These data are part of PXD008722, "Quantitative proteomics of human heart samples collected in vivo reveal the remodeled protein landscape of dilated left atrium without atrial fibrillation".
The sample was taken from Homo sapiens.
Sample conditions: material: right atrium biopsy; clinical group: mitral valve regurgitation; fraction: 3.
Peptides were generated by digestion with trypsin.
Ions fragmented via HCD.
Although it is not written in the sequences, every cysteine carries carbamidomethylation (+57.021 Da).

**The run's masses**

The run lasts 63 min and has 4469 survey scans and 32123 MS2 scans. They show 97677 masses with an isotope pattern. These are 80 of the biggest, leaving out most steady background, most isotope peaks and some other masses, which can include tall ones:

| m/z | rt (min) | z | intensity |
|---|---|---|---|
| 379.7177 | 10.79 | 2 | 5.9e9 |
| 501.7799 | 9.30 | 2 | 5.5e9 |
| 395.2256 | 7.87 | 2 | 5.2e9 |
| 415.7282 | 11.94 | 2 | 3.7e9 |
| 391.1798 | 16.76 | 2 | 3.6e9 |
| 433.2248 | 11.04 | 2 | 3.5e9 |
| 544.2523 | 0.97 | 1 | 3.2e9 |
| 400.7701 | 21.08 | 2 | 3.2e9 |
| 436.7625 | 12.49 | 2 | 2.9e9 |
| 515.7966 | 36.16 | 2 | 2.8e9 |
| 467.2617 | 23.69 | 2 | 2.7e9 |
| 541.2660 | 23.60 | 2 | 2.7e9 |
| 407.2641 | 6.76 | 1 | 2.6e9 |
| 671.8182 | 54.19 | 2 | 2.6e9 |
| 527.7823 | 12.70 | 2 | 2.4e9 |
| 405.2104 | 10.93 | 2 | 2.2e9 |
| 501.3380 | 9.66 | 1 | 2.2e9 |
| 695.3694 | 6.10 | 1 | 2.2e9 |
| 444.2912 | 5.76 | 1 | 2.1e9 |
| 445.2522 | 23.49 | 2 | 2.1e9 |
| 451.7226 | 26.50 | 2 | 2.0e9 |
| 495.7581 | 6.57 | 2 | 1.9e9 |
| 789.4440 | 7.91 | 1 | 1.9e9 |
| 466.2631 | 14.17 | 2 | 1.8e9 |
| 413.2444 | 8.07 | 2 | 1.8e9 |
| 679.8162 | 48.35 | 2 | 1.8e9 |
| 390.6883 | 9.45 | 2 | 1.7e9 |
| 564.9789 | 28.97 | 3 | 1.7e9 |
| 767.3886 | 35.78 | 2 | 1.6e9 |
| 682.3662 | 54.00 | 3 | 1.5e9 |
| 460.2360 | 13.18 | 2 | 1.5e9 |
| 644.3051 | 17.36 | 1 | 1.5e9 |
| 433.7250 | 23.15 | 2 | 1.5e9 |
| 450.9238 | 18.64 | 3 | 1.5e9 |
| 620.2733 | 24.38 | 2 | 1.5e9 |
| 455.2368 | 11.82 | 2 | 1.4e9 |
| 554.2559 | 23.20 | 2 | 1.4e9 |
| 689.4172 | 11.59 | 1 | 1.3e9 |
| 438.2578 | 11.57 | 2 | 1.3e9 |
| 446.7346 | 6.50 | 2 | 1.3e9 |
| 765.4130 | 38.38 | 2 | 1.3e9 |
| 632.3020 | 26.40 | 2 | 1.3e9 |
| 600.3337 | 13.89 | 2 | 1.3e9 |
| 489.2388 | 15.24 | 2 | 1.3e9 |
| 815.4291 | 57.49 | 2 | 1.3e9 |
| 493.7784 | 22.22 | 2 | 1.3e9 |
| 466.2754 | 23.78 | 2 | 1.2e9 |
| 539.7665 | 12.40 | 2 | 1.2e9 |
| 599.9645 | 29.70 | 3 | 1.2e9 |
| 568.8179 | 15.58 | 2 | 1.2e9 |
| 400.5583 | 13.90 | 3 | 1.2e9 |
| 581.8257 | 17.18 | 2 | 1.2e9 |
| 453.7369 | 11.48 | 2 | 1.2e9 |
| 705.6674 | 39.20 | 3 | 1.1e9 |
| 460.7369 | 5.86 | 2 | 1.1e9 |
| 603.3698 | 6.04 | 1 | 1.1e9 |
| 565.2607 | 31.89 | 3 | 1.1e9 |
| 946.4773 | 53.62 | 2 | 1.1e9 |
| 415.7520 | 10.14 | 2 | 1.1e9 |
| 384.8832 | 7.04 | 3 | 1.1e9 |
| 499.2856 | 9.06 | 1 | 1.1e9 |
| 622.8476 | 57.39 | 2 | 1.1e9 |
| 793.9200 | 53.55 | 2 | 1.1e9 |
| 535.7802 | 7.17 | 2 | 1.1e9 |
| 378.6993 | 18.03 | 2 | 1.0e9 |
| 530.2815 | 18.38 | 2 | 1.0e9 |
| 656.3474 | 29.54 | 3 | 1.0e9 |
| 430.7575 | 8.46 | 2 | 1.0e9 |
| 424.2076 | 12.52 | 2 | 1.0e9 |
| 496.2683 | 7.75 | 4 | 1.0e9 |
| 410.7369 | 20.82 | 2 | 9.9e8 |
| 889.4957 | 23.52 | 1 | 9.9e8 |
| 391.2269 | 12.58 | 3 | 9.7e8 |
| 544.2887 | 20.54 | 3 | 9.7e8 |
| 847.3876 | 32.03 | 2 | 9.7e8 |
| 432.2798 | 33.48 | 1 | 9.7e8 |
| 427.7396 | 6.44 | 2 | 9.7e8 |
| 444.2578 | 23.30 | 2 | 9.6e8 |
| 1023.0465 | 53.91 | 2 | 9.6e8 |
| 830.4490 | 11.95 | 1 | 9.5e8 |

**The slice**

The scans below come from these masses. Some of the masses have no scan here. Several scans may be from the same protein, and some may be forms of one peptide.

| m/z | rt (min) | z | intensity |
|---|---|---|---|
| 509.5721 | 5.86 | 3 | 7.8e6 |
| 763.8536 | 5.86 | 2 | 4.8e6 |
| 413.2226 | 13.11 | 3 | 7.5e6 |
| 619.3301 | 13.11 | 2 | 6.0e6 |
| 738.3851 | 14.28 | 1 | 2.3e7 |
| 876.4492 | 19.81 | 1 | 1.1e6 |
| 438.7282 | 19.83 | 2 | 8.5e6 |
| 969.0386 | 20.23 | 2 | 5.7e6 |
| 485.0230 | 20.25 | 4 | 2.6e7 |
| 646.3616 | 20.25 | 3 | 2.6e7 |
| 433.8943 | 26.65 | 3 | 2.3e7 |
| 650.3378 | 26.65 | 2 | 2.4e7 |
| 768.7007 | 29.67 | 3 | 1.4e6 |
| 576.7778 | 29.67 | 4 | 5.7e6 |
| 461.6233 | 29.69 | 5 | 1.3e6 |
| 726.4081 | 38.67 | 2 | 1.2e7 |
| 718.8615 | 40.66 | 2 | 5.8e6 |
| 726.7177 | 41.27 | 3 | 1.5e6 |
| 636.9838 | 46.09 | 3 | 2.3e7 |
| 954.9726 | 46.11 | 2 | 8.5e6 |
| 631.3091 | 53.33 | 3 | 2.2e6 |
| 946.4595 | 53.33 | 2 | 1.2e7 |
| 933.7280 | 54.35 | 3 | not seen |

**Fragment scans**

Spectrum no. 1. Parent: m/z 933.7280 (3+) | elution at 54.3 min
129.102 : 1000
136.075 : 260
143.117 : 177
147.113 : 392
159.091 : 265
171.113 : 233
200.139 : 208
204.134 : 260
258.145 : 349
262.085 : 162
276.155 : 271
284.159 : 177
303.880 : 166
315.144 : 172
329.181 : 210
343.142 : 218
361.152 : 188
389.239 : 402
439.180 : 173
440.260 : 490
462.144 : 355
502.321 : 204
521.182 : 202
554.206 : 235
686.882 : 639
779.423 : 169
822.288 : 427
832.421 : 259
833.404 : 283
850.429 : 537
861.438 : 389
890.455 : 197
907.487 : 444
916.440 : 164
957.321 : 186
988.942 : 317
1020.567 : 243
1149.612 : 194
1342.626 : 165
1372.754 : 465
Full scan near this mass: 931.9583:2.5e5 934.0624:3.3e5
First choice: CTVCWDPPEDDGGCEIQNYILEK as its M+1 isotope [high]
Source protein: Titin (TTN, Q8WZ42)
Explained peaks: y1+ 147.113 | y2+ 276.155 | y3+ 389.239 | y4+ 502.321 | y6+ 779.423 | y7+ 907.487 | y8+ 1020.567 | y9+ 1149.612 | y17++ 988.942 | b2+ 262.085 | b3+ 361.152 | b4+ 521.182 | b6+ 822.288 | y1-H2O+ 129.102 | y2-H2O+ 258.145 | y7-NH3+ 890.455 | b3-H2O+ 343.142 | DPPE internal 439.180 | CWD internal 462.144 | PPEDD internal 554.206 | imm Y 136.075 | imm W 159.091

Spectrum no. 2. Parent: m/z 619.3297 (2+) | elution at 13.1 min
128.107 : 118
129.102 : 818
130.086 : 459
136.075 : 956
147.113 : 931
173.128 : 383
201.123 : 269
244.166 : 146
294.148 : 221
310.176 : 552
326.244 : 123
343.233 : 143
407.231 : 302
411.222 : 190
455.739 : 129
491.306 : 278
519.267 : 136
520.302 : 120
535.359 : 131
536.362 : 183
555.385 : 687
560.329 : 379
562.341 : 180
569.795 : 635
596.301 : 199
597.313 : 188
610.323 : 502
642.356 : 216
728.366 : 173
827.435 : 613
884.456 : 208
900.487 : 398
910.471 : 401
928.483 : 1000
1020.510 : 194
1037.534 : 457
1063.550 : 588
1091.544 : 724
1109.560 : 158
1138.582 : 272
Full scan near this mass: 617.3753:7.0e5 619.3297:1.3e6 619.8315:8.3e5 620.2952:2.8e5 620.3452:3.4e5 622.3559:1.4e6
First choice: VTGLRDGQTYK [high]
Source protein: Titin (TTN, Q8WZ42)
Explained peaks: y1+ 147.113 | y2+ 310.176 | y3+ 411.222 | y5+ 596.301 | y9+ 1037.534 | y9++ 519.267 | y10+ 1138.582 | y10++ 569.795 | b2+ 201.123 | b6+ 642.356 | b8+ 827.435 | b9+ 928.483 | b10+ 1091.544 | y1-H2O+ 129.102 | y1-NH3+ 130.086 | y9-NH3+ 1020.510 | b9-H2O+ 910.471 | b9-H2O++ 455.739 | a2+ 173.128 | a9+ 900.487 | a10+ 1063.550 | precursor-H2O++ 610.323 | imm Y 136.075

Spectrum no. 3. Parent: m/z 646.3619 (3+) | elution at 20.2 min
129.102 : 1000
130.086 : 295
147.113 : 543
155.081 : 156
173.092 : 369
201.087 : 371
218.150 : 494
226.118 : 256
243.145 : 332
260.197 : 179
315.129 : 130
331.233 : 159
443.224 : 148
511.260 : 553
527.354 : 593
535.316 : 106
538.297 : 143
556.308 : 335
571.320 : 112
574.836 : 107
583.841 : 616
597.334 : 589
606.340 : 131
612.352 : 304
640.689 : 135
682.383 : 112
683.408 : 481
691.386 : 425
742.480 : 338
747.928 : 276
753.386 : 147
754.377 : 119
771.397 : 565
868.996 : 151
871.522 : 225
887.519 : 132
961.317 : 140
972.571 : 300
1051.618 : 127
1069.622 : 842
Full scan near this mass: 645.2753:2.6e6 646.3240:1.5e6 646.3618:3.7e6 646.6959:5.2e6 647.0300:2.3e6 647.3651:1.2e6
First choice: AENKIGTGPPTESKPVIAK [high]
Source protein: Titin (TTN, Q8WZ42)
Explained peaks: y1+ 147.113 | y2+ 218.150 | y3+ 331.233 | y5+ 527.354 | y7+ 742.480 | y8+ 871.522 | y9+ 972.571 | y10+ 1069.622 | y10++ 535.316 | y11++ 583.841 | y12++ 612.352 | y14++ 691.386 | y15++ 747.928 | y17++ 868.996 | b2+ 201.087 | b3+ 315.129 | b4+ 443.224 | b5+ 556.308 | b8+ 771.397 | y1-H2O+ 129.102 | y1-NH3+ 130.086 | y10-H2O+ 1051.618 | y11-H2O++ 574.836 | y14-H2O++ 682.383 | b5-H2O+ 538.297 | b8-H2O+ 753.386 | a2+ 173.092 | precursor-NH3+++ 640.689 | GP internal 155.081 | NK internal 243.145

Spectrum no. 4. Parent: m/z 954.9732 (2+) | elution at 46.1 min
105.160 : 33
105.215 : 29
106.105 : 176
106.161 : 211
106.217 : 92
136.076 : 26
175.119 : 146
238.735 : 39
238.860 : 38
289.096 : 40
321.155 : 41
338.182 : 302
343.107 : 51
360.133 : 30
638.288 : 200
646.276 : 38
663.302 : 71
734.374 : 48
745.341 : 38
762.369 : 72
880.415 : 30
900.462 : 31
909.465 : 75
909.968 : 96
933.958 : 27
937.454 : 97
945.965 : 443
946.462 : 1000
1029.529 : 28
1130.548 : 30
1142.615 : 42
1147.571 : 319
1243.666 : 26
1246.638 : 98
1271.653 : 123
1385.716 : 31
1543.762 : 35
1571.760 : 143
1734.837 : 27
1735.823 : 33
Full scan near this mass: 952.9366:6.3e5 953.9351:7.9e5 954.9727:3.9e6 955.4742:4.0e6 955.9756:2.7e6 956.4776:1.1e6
First choice: QCAFRVPGLIEGNEYR [high]
Source protein: Titin (TTN, Q8WZ42)
Explained peaks: y1+ 175.119 | y2+ 338.182 | y5+ 638.288 | y7+ 880.415 | y10+ 1147.571 | y11+ 1246.638 | b2+ 289.096 | b3+ 360.133 | b5+ 663.302 | b6+ 762.369 | b9+ 1029.529 | b10+ 1142.615 | b11+ 1271.653 | b14+ 1571.760 | b15+ 1734.837 | y2-NH3+ 321.155 | y10-NH3+ 1130.548 | y12-NH3+ 1385.716 | b3-NH3+ 343.107 | b5-NH3+ 646.276 | b6-NH3+ 745.341 | a6+ 734.374 | a11+ 1243.666 | a14+ 1543.762 | precursor-H2O++ 945.965 | precursor-NH3++ 946.462 | imm Y 136.076

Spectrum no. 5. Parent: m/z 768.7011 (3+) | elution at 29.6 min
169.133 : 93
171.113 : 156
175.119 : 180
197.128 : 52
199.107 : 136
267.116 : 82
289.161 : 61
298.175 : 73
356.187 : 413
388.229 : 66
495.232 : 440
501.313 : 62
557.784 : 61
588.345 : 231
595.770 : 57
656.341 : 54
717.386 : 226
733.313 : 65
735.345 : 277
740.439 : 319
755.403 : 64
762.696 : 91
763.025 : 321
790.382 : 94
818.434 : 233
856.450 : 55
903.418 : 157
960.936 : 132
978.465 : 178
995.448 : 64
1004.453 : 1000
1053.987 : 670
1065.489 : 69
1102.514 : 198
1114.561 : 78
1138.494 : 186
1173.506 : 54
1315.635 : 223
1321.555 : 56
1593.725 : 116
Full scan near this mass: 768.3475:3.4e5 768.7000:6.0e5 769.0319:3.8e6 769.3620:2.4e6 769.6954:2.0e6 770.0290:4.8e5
First choice: WRRPDYDGGSPNLSYHVER [fairly high]
Source protein: Titin (TTN, Q8WZ42)
Explained peaks: y1+ 175.119 | y6+ 790.382 | y9+ 1114.561 | y9++ 557.784 | y12+ 1315.635 | y14+ 1593.725 | b5++ 356.187 | b7++ 495.232 | b10++ 595.770 | b18++ 1065.489 | b10-NH3+ 1173.506 | precursor-H2O+++ 762.696 | precursor-NH3+++ 763.025

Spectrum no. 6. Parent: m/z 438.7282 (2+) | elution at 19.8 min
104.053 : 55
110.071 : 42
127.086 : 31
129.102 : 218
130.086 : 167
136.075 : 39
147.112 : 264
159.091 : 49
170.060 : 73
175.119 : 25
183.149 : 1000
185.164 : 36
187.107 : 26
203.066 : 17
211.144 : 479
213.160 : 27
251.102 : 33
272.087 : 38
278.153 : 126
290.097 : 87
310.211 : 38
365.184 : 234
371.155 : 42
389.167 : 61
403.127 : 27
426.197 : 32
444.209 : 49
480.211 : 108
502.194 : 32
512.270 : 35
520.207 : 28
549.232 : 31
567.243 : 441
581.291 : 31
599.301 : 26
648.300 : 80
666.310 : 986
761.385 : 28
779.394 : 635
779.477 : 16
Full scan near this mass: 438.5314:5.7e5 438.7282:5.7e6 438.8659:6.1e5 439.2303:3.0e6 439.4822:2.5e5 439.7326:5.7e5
First choice: PLVSDSMK [high]
Source protein: Titin (TTN, Q8WZ42)
Explained peaks: y1+ 147.112 | y2+ 278.153 | y3+ 365.184 | y4+ 480.211 | y5+ 567.243 | y6+ 666.310 | y7+ 779.394 | b2+ 211.144 | b3+ 310.211 | b5+ 512.270 | b6+ 599.301 | y1-H2O+ 129.102 | y1-NH3+ 130.086 | y5-H2O+ 549.232 | y6-H2O+ 648.300 | y7-H2O+ 761.385 | b6-H2O+ 581.291 | a2+ 183.149 | LV-CO internal 185.164 | VS internal 187.107 | SD internal 203.066 | LV internal 213.160 | SDS-H2O internal 272.087 | SDS internal 290.097 | VSDS internal 389.167 | imm M 104.053

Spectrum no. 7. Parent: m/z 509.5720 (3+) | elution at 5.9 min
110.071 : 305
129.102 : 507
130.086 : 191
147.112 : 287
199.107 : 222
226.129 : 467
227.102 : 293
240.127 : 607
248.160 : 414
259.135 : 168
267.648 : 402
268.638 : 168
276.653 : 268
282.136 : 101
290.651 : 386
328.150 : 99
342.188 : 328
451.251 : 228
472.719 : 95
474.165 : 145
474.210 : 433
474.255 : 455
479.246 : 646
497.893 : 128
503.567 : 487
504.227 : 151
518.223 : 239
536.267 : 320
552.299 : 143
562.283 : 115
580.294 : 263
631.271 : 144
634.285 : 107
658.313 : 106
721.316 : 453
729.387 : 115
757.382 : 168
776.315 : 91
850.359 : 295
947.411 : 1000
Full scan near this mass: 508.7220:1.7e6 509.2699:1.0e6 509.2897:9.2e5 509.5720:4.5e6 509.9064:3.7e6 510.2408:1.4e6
First choice: RANHTPESCPETK [high]
Source protein: Titin (TTN, Q8WZ42)
Explained peaks: y1+ 147.112 | y2+ 248.160 | y4+ 474.255 | y5+ 634.285 | y6+ 721.316 | y7+ 850.359 | y8+ 947.411 | y8++ 474.210 | b3+ 342.188 | b4+ 479.246 | b4++ 240.127 | b5+ 580.294 | b5++ 290.651 | y1-H2O+ 129.102 | y1-NH3+ 130.086 | b5-H2O+ 562.283 | b5-NH3++ 282.136 | b9-H2O++ 518.223 | b11-H2O++ 631.271 | a4+ 451.251 | a5+ 552.299 | precursor-H2O+++ 503.567 | TP internal 199.107 | PE internal 227.102 | TPE internal 328.150 | PESC internal 474.165 | imm H 110.071

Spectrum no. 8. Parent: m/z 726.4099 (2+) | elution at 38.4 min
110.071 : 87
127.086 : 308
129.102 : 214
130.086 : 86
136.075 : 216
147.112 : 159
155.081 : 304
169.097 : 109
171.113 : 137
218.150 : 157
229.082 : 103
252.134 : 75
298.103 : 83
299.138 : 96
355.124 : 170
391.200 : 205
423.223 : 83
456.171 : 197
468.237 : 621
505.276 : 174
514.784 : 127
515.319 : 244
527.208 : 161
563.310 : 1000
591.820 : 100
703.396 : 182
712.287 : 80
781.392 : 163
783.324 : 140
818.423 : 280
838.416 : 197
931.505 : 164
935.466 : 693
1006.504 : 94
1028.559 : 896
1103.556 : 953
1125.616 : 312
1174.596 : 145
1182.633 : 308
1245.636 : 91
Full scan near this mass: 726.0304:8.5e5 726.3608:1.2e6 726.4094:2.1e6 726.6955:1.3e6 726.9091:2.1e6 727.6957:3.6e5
First choice: IGVGPPLDSTPTVAK [high]
Source protein: Titin (TTN, Q8WZ42)
Explained peaks: y1+ 147.112 | y2+ 218.150 | y5+ 515.319 | y7+ 703.396 | y8+ 818.423 | y9+ 931.505 | y10+ 1028.559 | y10++ 514.784 | y11+ 1125.616 | y11++ 563.310 | y12+ 1182.633 | y12++ 591.820 | b2+ 171.113 | y1-H2O+ 129.102 | y1-NH3+ 130.086 | GP-CO internal 127.086 | GP internal 155.081 | GPP internal 252.134 | PPLD internal 423.223

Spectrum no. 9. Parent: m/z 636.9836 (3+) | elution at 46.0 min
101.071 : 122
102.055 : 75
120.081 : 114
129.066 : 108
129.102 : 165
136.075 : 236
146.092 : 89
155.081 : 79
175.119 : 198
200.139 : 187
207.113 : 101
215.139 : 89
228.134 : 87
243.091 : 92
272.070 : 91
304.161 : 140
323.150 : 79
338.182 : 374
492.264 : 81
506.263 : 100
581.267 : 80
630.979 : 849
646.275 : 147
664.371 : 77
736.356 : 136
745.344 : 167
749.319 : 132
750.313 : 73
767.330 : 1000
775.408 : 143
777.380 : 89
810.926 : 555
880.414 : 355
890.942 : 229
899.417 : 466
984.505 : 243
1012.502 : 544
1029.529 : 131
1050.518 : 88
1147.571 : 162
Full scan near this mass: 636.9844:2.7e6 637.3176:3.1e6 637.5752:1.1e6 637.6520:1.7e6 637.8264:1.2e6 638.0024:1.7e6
The same neutral mass as scan 4, at another charge and at about the same time. The peaks in common include that scan's b9+, y1+, y2+, y7+ and y10+.
First choice: QCAFRVPGLIEGNEYR [high]
Source protein: Titin (TTN, Q8WZ42)
Explained peaks: y1+ 175.119 | y2+ 338.182 | y4+ 581.267 | y6+ 767.330 | y7+ 880.414 | y9+ 1050.518 | y10+ 1147.571 | y13++ 775.408 | y14++ 810.926 | y15++ 890.942 | b9+ 1029.529 | y6-H2O+ 749.319 | b2-NH3+ 272.070 | b5-NH3+ 646.275 | b5-H2O++ 323.150 | b6-NH3+ 745.344 | b8-NH3+ 899.417 | b9-NH3+ 1012.502 | b9-H2O++ 506.263 | b14-H2O++ 777.380 | a1+ 101.071 | precursor-H2O+++ 630.979 | PG internal 155.081 | imm E 102.055 | imm F 120.081 | imm Y 136.075

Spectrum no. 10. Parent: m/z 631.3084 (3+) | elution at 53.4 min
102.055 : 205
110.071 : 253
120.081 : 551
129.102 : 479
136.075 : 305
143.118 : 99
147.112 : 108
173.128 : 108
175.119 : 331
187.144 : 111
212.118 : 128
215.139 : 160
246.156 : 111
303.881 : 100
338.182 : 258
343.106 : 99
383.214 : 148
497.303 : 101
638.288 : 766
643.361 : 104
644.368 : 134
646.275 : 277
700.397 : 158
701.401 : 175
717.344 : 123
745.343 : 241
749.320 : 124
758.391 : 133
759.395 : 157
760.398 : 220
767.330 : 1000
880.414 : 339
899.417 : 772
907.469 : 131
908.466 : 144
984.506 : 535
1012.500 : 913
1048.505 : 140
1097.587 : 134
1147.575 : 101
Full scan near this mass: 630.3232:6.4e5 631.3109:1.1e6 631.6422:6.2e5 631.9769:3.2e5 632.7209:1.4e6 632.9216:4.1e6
Relative to scan 9, the neutral mass is about 17.03 Da lighter. Recurring here: scan 9's y1+, y2+, y6+, y7+ and y10+. Moved by the same mass: scan 9's b9+ to 1012.500.
First choice: [Gln->pyro-Glu]-QCAFRVPGLIEGNEYR [high]
Source protein: Titin (TTN, Q8WZ42)
Explained peaks: y1+ 175.119 | y2+ 338.182 | y5+ 638.288 | y6+ 767.330 | y7+ 880.414 | y10+ 1147.575 | b3+ 343.106 | b5+ 646.275 | b6+ 745.343 | b8+ 899.417 | b9+ 1012.500 | y6-H2O+ 749.320 | a6+ 717.344 | a9+ 984.506 | imm E 102.055 | imm F 120.081 | imm Y 136.075

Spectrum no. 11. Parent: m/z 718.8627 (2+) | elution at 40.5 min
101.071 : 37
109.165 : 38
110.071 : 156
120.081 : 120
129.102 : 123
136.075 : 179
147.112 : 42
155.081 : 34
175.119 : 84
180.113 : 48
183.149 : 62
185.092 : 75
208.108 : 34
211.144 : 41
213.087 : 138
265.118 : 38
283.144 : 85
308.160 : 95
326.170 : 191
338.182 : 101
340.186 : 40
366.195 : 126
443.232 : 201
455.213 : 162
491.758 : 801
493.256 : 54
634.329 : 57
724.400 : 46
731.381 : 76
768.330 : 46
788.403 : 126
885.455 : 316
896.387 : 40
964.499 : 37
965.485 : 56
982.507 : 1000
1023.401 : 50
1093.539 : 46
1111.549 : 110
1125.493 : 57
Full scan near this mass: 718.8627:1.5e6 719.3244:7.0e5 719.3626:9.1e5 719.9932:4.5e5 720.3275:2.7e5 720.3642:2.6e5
First choice: DPIEPPGPPTNFR [high]
Source protein: Titin (TTN, Q8WZ42)
Explained peaks: y1+ 175.119 | y5+ 634.329 | y6+ 731.381 | y6++ 366.195 | y7+ 788.403 | y8+ 885.455 | y8++ 443.232 | y9+ 982.507 | y9++ 491.758 | y10+ 1111.549 | b2+ 213.087 | b3+ 326.170 | b4+ 455.213 | y9-H2O+ 964.499 | y9-NH3+ 965.485 | y10-H2O+ 1093.539 | b3-H2O+ 308.160 | a2+ 185.092 | PG internal 155.081 | PI-CO internal 183.149 | PI internal 211.144 | PIE internal 340.186 | imm F 120.081

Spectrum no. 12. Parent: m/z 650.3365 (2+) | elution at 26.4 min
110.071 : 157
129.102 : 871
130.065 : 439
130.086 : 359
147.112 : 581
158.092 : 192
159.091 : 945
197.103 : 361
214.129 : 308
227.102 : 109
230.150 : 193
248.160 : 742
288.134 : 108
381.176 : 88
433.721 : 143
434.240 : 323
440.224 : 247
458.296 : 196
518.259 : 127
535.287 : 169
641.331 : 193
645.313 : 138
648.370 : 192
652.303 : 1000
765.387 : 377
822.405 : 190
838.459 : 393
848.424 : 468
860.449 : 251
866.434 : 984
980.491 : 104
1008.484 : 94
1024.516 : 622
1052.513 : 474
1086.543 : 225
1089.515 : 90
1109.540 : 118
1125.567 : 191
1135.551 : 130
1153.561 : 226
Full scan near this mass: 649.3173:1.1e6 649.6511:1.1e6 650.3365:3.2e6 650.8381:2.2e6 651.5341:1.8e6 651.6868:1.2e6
First choice: GRPEPDITWTK [high]
Source protein: Titin (TTN, Q8WZ42)
Explained peaks: y1+ 147.112 | y2+ 248.160 | y3+ 434.240 | y4+ 535.287 | y5+ 648.370 | y7+ 860.449 | y9+ 1086.543 | b2+ 214.129 | b4+ 440.224 | b6+ 652.303 | b7+ 765.387 | b8+ 866.434 | b8++ 433.721 | b9+ 1052.513 | b10+ 1153.561 | y1-H2O+ 129.102 | y1-NH3+ 130.086 | y2-H2O+ 230.150 | y4-NH3+ 518.259 | b2-NH3+ 197.103 | b8-H2O+ 848.424 | b10-H2O+ 1135.551 | a9+ 1024.516 | a10+ 1125.567 | precursor-H2O++ 641.331 | PE internal 227.102 | TW internal 288.134 | imm W 159.091

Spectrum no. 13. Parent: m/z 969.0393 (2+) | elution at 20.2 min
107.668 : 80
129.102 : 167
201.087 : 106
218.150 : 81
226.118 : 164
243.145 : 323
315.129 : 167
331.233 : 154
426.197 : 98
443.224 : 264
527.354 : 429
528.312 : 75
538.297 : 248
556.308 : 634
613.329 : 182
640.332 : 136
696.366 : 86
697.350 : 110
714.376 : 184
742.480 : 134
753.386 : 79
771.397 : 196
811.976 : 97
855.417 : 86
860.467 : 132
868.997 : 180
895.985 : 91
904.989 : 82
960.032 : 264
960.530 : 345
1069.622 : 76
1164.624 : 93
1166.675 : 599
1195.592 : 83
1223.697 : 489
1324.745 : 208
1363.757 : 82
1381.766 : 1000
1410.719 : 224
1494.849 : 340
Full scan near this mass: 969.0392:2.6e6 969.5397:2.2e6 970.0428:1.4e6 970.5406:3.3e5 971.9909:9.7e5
The same neutral mass as scan 3, at another charge and at about the same time. Shared peaks include that scan's b5+, b8+, y2+, y3+, y5+, y7+, y10+ and y17++.
First choice: AENKIGTGPPTESKPVIAK [high]
Source protein: Titin (TTN, Q8WZ42)
Explained peaks: y2+ 218.150 | y3+ 331.233 | y5+ 527.354 | y7+ 742.480 | y10+ 1069.622 | y11+ 1166.675 | y12+ 1223.697 | y13+ 1324.745 | y14+ 1381.766 | y15+ 1494.849 | y16++ 811.976 | y17++ 868.997 | b2+ 201.087 | b3+ 315.129 | b4+ 443.224 | b5+ 556.308 | b6+ 613.329 | b7+ 714.376 | b8+ 771.397 | b12+ 1195.592 | b14+ 1410.719 | b17++ 860.467 | b18++ 895.985 | y1-H2O+ 129.102 | y14-H2O+ 1363.757 | b4-NH3+ 426.197 | b5-H2O+ 538.297 | b7-H2O+ 696.366 | b7-NH3+ 697.350 | b8-H2O+ 753.386 | a5+ 528.312 | precursor-H2O++ 960.032 | precursor-NH3++ 960.530 | NK internal 243.145 | PPTESK internal 640.332

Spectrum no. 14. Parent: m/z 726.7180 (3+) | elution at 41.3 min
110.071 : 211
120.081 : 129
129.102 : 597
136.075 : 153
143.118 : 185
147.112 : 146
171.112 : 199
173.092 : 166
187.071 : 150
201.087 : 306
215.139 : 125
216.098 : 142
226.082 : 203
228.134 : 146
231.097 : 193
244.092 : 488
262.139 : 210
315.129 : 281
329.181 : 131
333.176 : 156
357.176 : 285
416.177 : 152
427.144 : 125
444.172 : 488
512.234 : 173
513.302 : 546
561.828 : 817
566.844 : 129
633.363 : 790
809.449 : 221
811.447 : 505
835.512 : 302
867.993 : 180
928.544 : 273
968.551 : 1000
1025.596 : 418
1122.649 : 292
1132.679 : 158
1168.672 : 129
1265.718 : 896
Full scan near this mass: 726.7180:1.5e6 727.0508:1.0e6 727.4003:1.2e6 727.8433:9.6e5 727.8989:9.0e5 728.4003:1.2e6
First choice: AENEIGIGEPSLPSRPVVAKD [fairly high]
Source protein: Titin (TTN, Q8WZ42)
Explained peaks: y2+ 262.139 | y3+ 333.176 | y9+ 968.551 | y11+ 1168.672 | y12+ 1265.718 | y12++ 633.363 | y16++ 811.447 | y17++ 867.993 | b2+ 201.087 | b3+ 315.129 | b4+ 444.172 | y5-H2O+ 513.302 | b4-NH3+ 427.144 | a2+ 173.092 | a4+ 416.177 | IG-CO internal 143.118 | IG internal 171.112 | GE internal 187.071 | EN-CO internal 216.098 | EN-H2O internal 226.082 | GIG internal 228.134 | EN internal 244.092 | NEI internal 357.176

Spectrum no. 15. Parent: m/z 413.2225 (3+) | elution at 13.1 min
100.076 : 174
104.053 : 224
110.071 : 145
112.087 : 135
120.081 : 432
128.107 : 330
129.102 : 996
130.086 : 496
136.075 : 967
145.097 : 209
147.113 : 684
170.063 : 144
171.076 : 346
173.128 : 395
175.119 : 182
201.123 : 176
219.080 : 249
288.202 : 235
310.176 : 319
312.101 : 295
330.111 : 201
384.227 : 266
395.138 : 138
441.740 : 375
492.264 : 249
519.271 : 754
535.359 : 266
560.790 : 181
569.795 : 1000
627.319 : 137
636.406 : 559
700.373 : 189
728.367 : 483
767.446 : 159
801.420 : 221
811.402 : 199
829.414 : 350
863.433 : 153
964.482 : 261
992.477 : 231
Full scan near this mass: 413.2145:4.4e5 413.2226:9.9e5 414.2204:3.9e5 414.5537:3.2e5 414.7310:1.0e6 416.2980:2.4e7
Same neutral mass as scan 2, in a different charge state and at about the same time. The peaks in common include scan 2's b2+, y1+, y2+, y9++ and y10++.
First choice: VTGLRDGQTYK [fairly high]
Source protein: Titin (TTN, Q8WZ42)
Explained peaks: y1+ 147.113 | y2+ 310.176 | y9++ 519.271 | y10++ 569.795 | b2+ 201.123 | y1-H2O+ 129.102 | y1-NH3+ 130.086 | y10-H2O++ 560.790 | a2+ 173.128 | imm R-NH3 112.087 | imm Y 136.075

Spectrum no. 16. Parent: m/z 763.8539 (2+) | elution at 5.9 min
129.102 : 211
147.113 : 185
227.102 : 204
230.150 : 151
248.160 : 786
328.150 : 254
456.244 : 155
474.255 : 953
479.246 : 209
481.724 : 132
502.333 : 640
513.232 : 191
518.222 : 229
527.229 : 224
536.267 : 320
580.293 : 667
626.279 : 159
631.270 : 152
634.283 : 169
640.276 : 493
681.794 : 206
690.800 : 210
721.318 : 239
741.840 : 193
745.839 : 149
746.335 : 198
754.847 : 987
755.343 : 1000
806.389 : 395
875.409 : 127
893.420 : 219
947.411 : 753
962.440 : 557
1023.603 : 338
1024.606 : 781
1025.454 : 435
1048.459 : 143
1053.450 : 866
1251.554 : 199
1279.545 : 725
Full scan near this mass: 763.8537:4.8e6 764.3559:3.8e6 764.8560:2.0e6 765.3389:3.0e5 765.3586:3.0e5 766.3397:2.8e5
Same neutral mass as scan 7, at another charge and at about the same time. The peaks in common include that scan's b4+, b5+, y1+, y2+, y4+, y5+, y6+ and y8+.
First choice: RANHTPESCPETK [high]
Source protein: Titin (TTN, Q8WZ42)
Explained peaks: y1+ 147.113 | y2+ 248.160 | y4+ 474.255 | y5+ 634.283 | y6+ 721.318 | y8+ 947.411 | y9+ 1048.459 | b4+ 479.246 | b5+ 580.293 | b7+ 806.389 | b8+ 893.420 | b9+ 1053.450 | b9++ 527.229 | b11+ 1279.545 | b11++ 640.276 | b12++ 690.800 | y1-H2O+ 129.102 | y2-H2O+ 230.150 | y4-H2O+ 456.244 | b8-H2O+ 875.409 | b9-H2O++ 518.222 | b11-H2O++ 631.270 | b12-H2O++ 681.794 | a9+ 1025.454 | a11+ 1251.554 | precursor-H2O++ 754.847 | precursor-NH3++ 755.343 | PE internal 227.102 | TPE internal 328.150

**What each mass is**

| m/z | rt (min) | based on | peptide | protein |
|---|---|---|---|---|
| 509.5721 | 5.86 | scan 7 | RANHTPESCPETK | TTN |
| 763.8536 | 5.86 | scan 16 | RANHTPESCPETK | TTN |
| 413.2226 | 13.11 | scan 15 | VTGLRDGQTYK | TTN |
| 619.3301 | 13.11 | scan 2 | VTGLRDGQTYK | TTN |
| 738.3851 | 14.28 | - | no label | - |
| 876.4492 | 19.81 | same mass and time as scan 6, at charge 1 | PLVSDSMK | TTN |
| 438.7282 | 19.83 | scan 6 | PLVSDSMK | TTN |
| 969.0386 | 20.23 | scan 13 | AENKIGTGPPTESKPVIAK | TTN |
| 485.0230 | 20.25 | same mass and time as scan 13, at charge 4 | AENKIGTGPPTESKPVIAK | TTN |
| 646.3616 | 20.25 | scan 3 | AENKIGTGPPTESKPVIAK | TTN |
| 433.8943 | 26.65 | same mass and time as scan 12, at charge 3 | GRPEPDITWTK | TTN |
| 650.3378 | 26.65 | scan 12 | GRPEPDITWTK | TTN |
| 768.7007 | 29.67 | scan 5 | WRRPDYDGGSPNLSYHVER | TTN |
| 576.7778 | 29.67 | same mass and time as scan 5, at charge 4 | WRRPDYDGGSPNLSYHVER | TTN |
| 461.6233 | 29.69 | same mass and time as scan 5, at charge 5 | WRRPDYDGGSPNLSYHVER | TTN |
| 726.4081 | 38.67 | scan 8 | IGVGPPLDSTPTVAK | TTN |
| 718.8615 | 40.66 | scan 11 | DPIEPPGPPTNFR | TTN |
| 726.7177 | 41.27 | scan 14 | AENEIGIGEPSLPSRPVVAKD | TTN |
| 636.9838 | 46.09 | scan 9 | QCAFRVPGLIEGNEYR | TTN |
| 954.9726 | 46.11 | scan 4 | QCAFRVPGLIEGNEYR | TTN |
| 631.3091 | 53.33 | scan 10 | [Gln->pyro-Glu]-QCAFRVPGLIEGNEYR | TTN |
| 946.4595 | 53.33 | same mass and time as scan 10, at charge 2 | [Gln->pyro-Glu]-QCAFRVPGLIEGNEYR | TTN |
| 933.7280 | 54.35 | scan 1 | CTVCWDPPEDDGGCEIQNYILEK as its M+1 isotope | TTN |

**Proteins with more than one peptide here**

- Scans 1, 2, 3, 4, 5, 6, 7, 8, 9, 10, 11, 12, 13, 14, 15 and 16: 11 peptides of Titin (TTN, Q8WZ42). These scans cover residues 17924-17931, 18088-18100, 18103-18113, 18611-18625, 18788-18803, 18861-18871, 19048-19066, 19240-19262, 19299-19317 and 19399-19431 of its 34350 residues.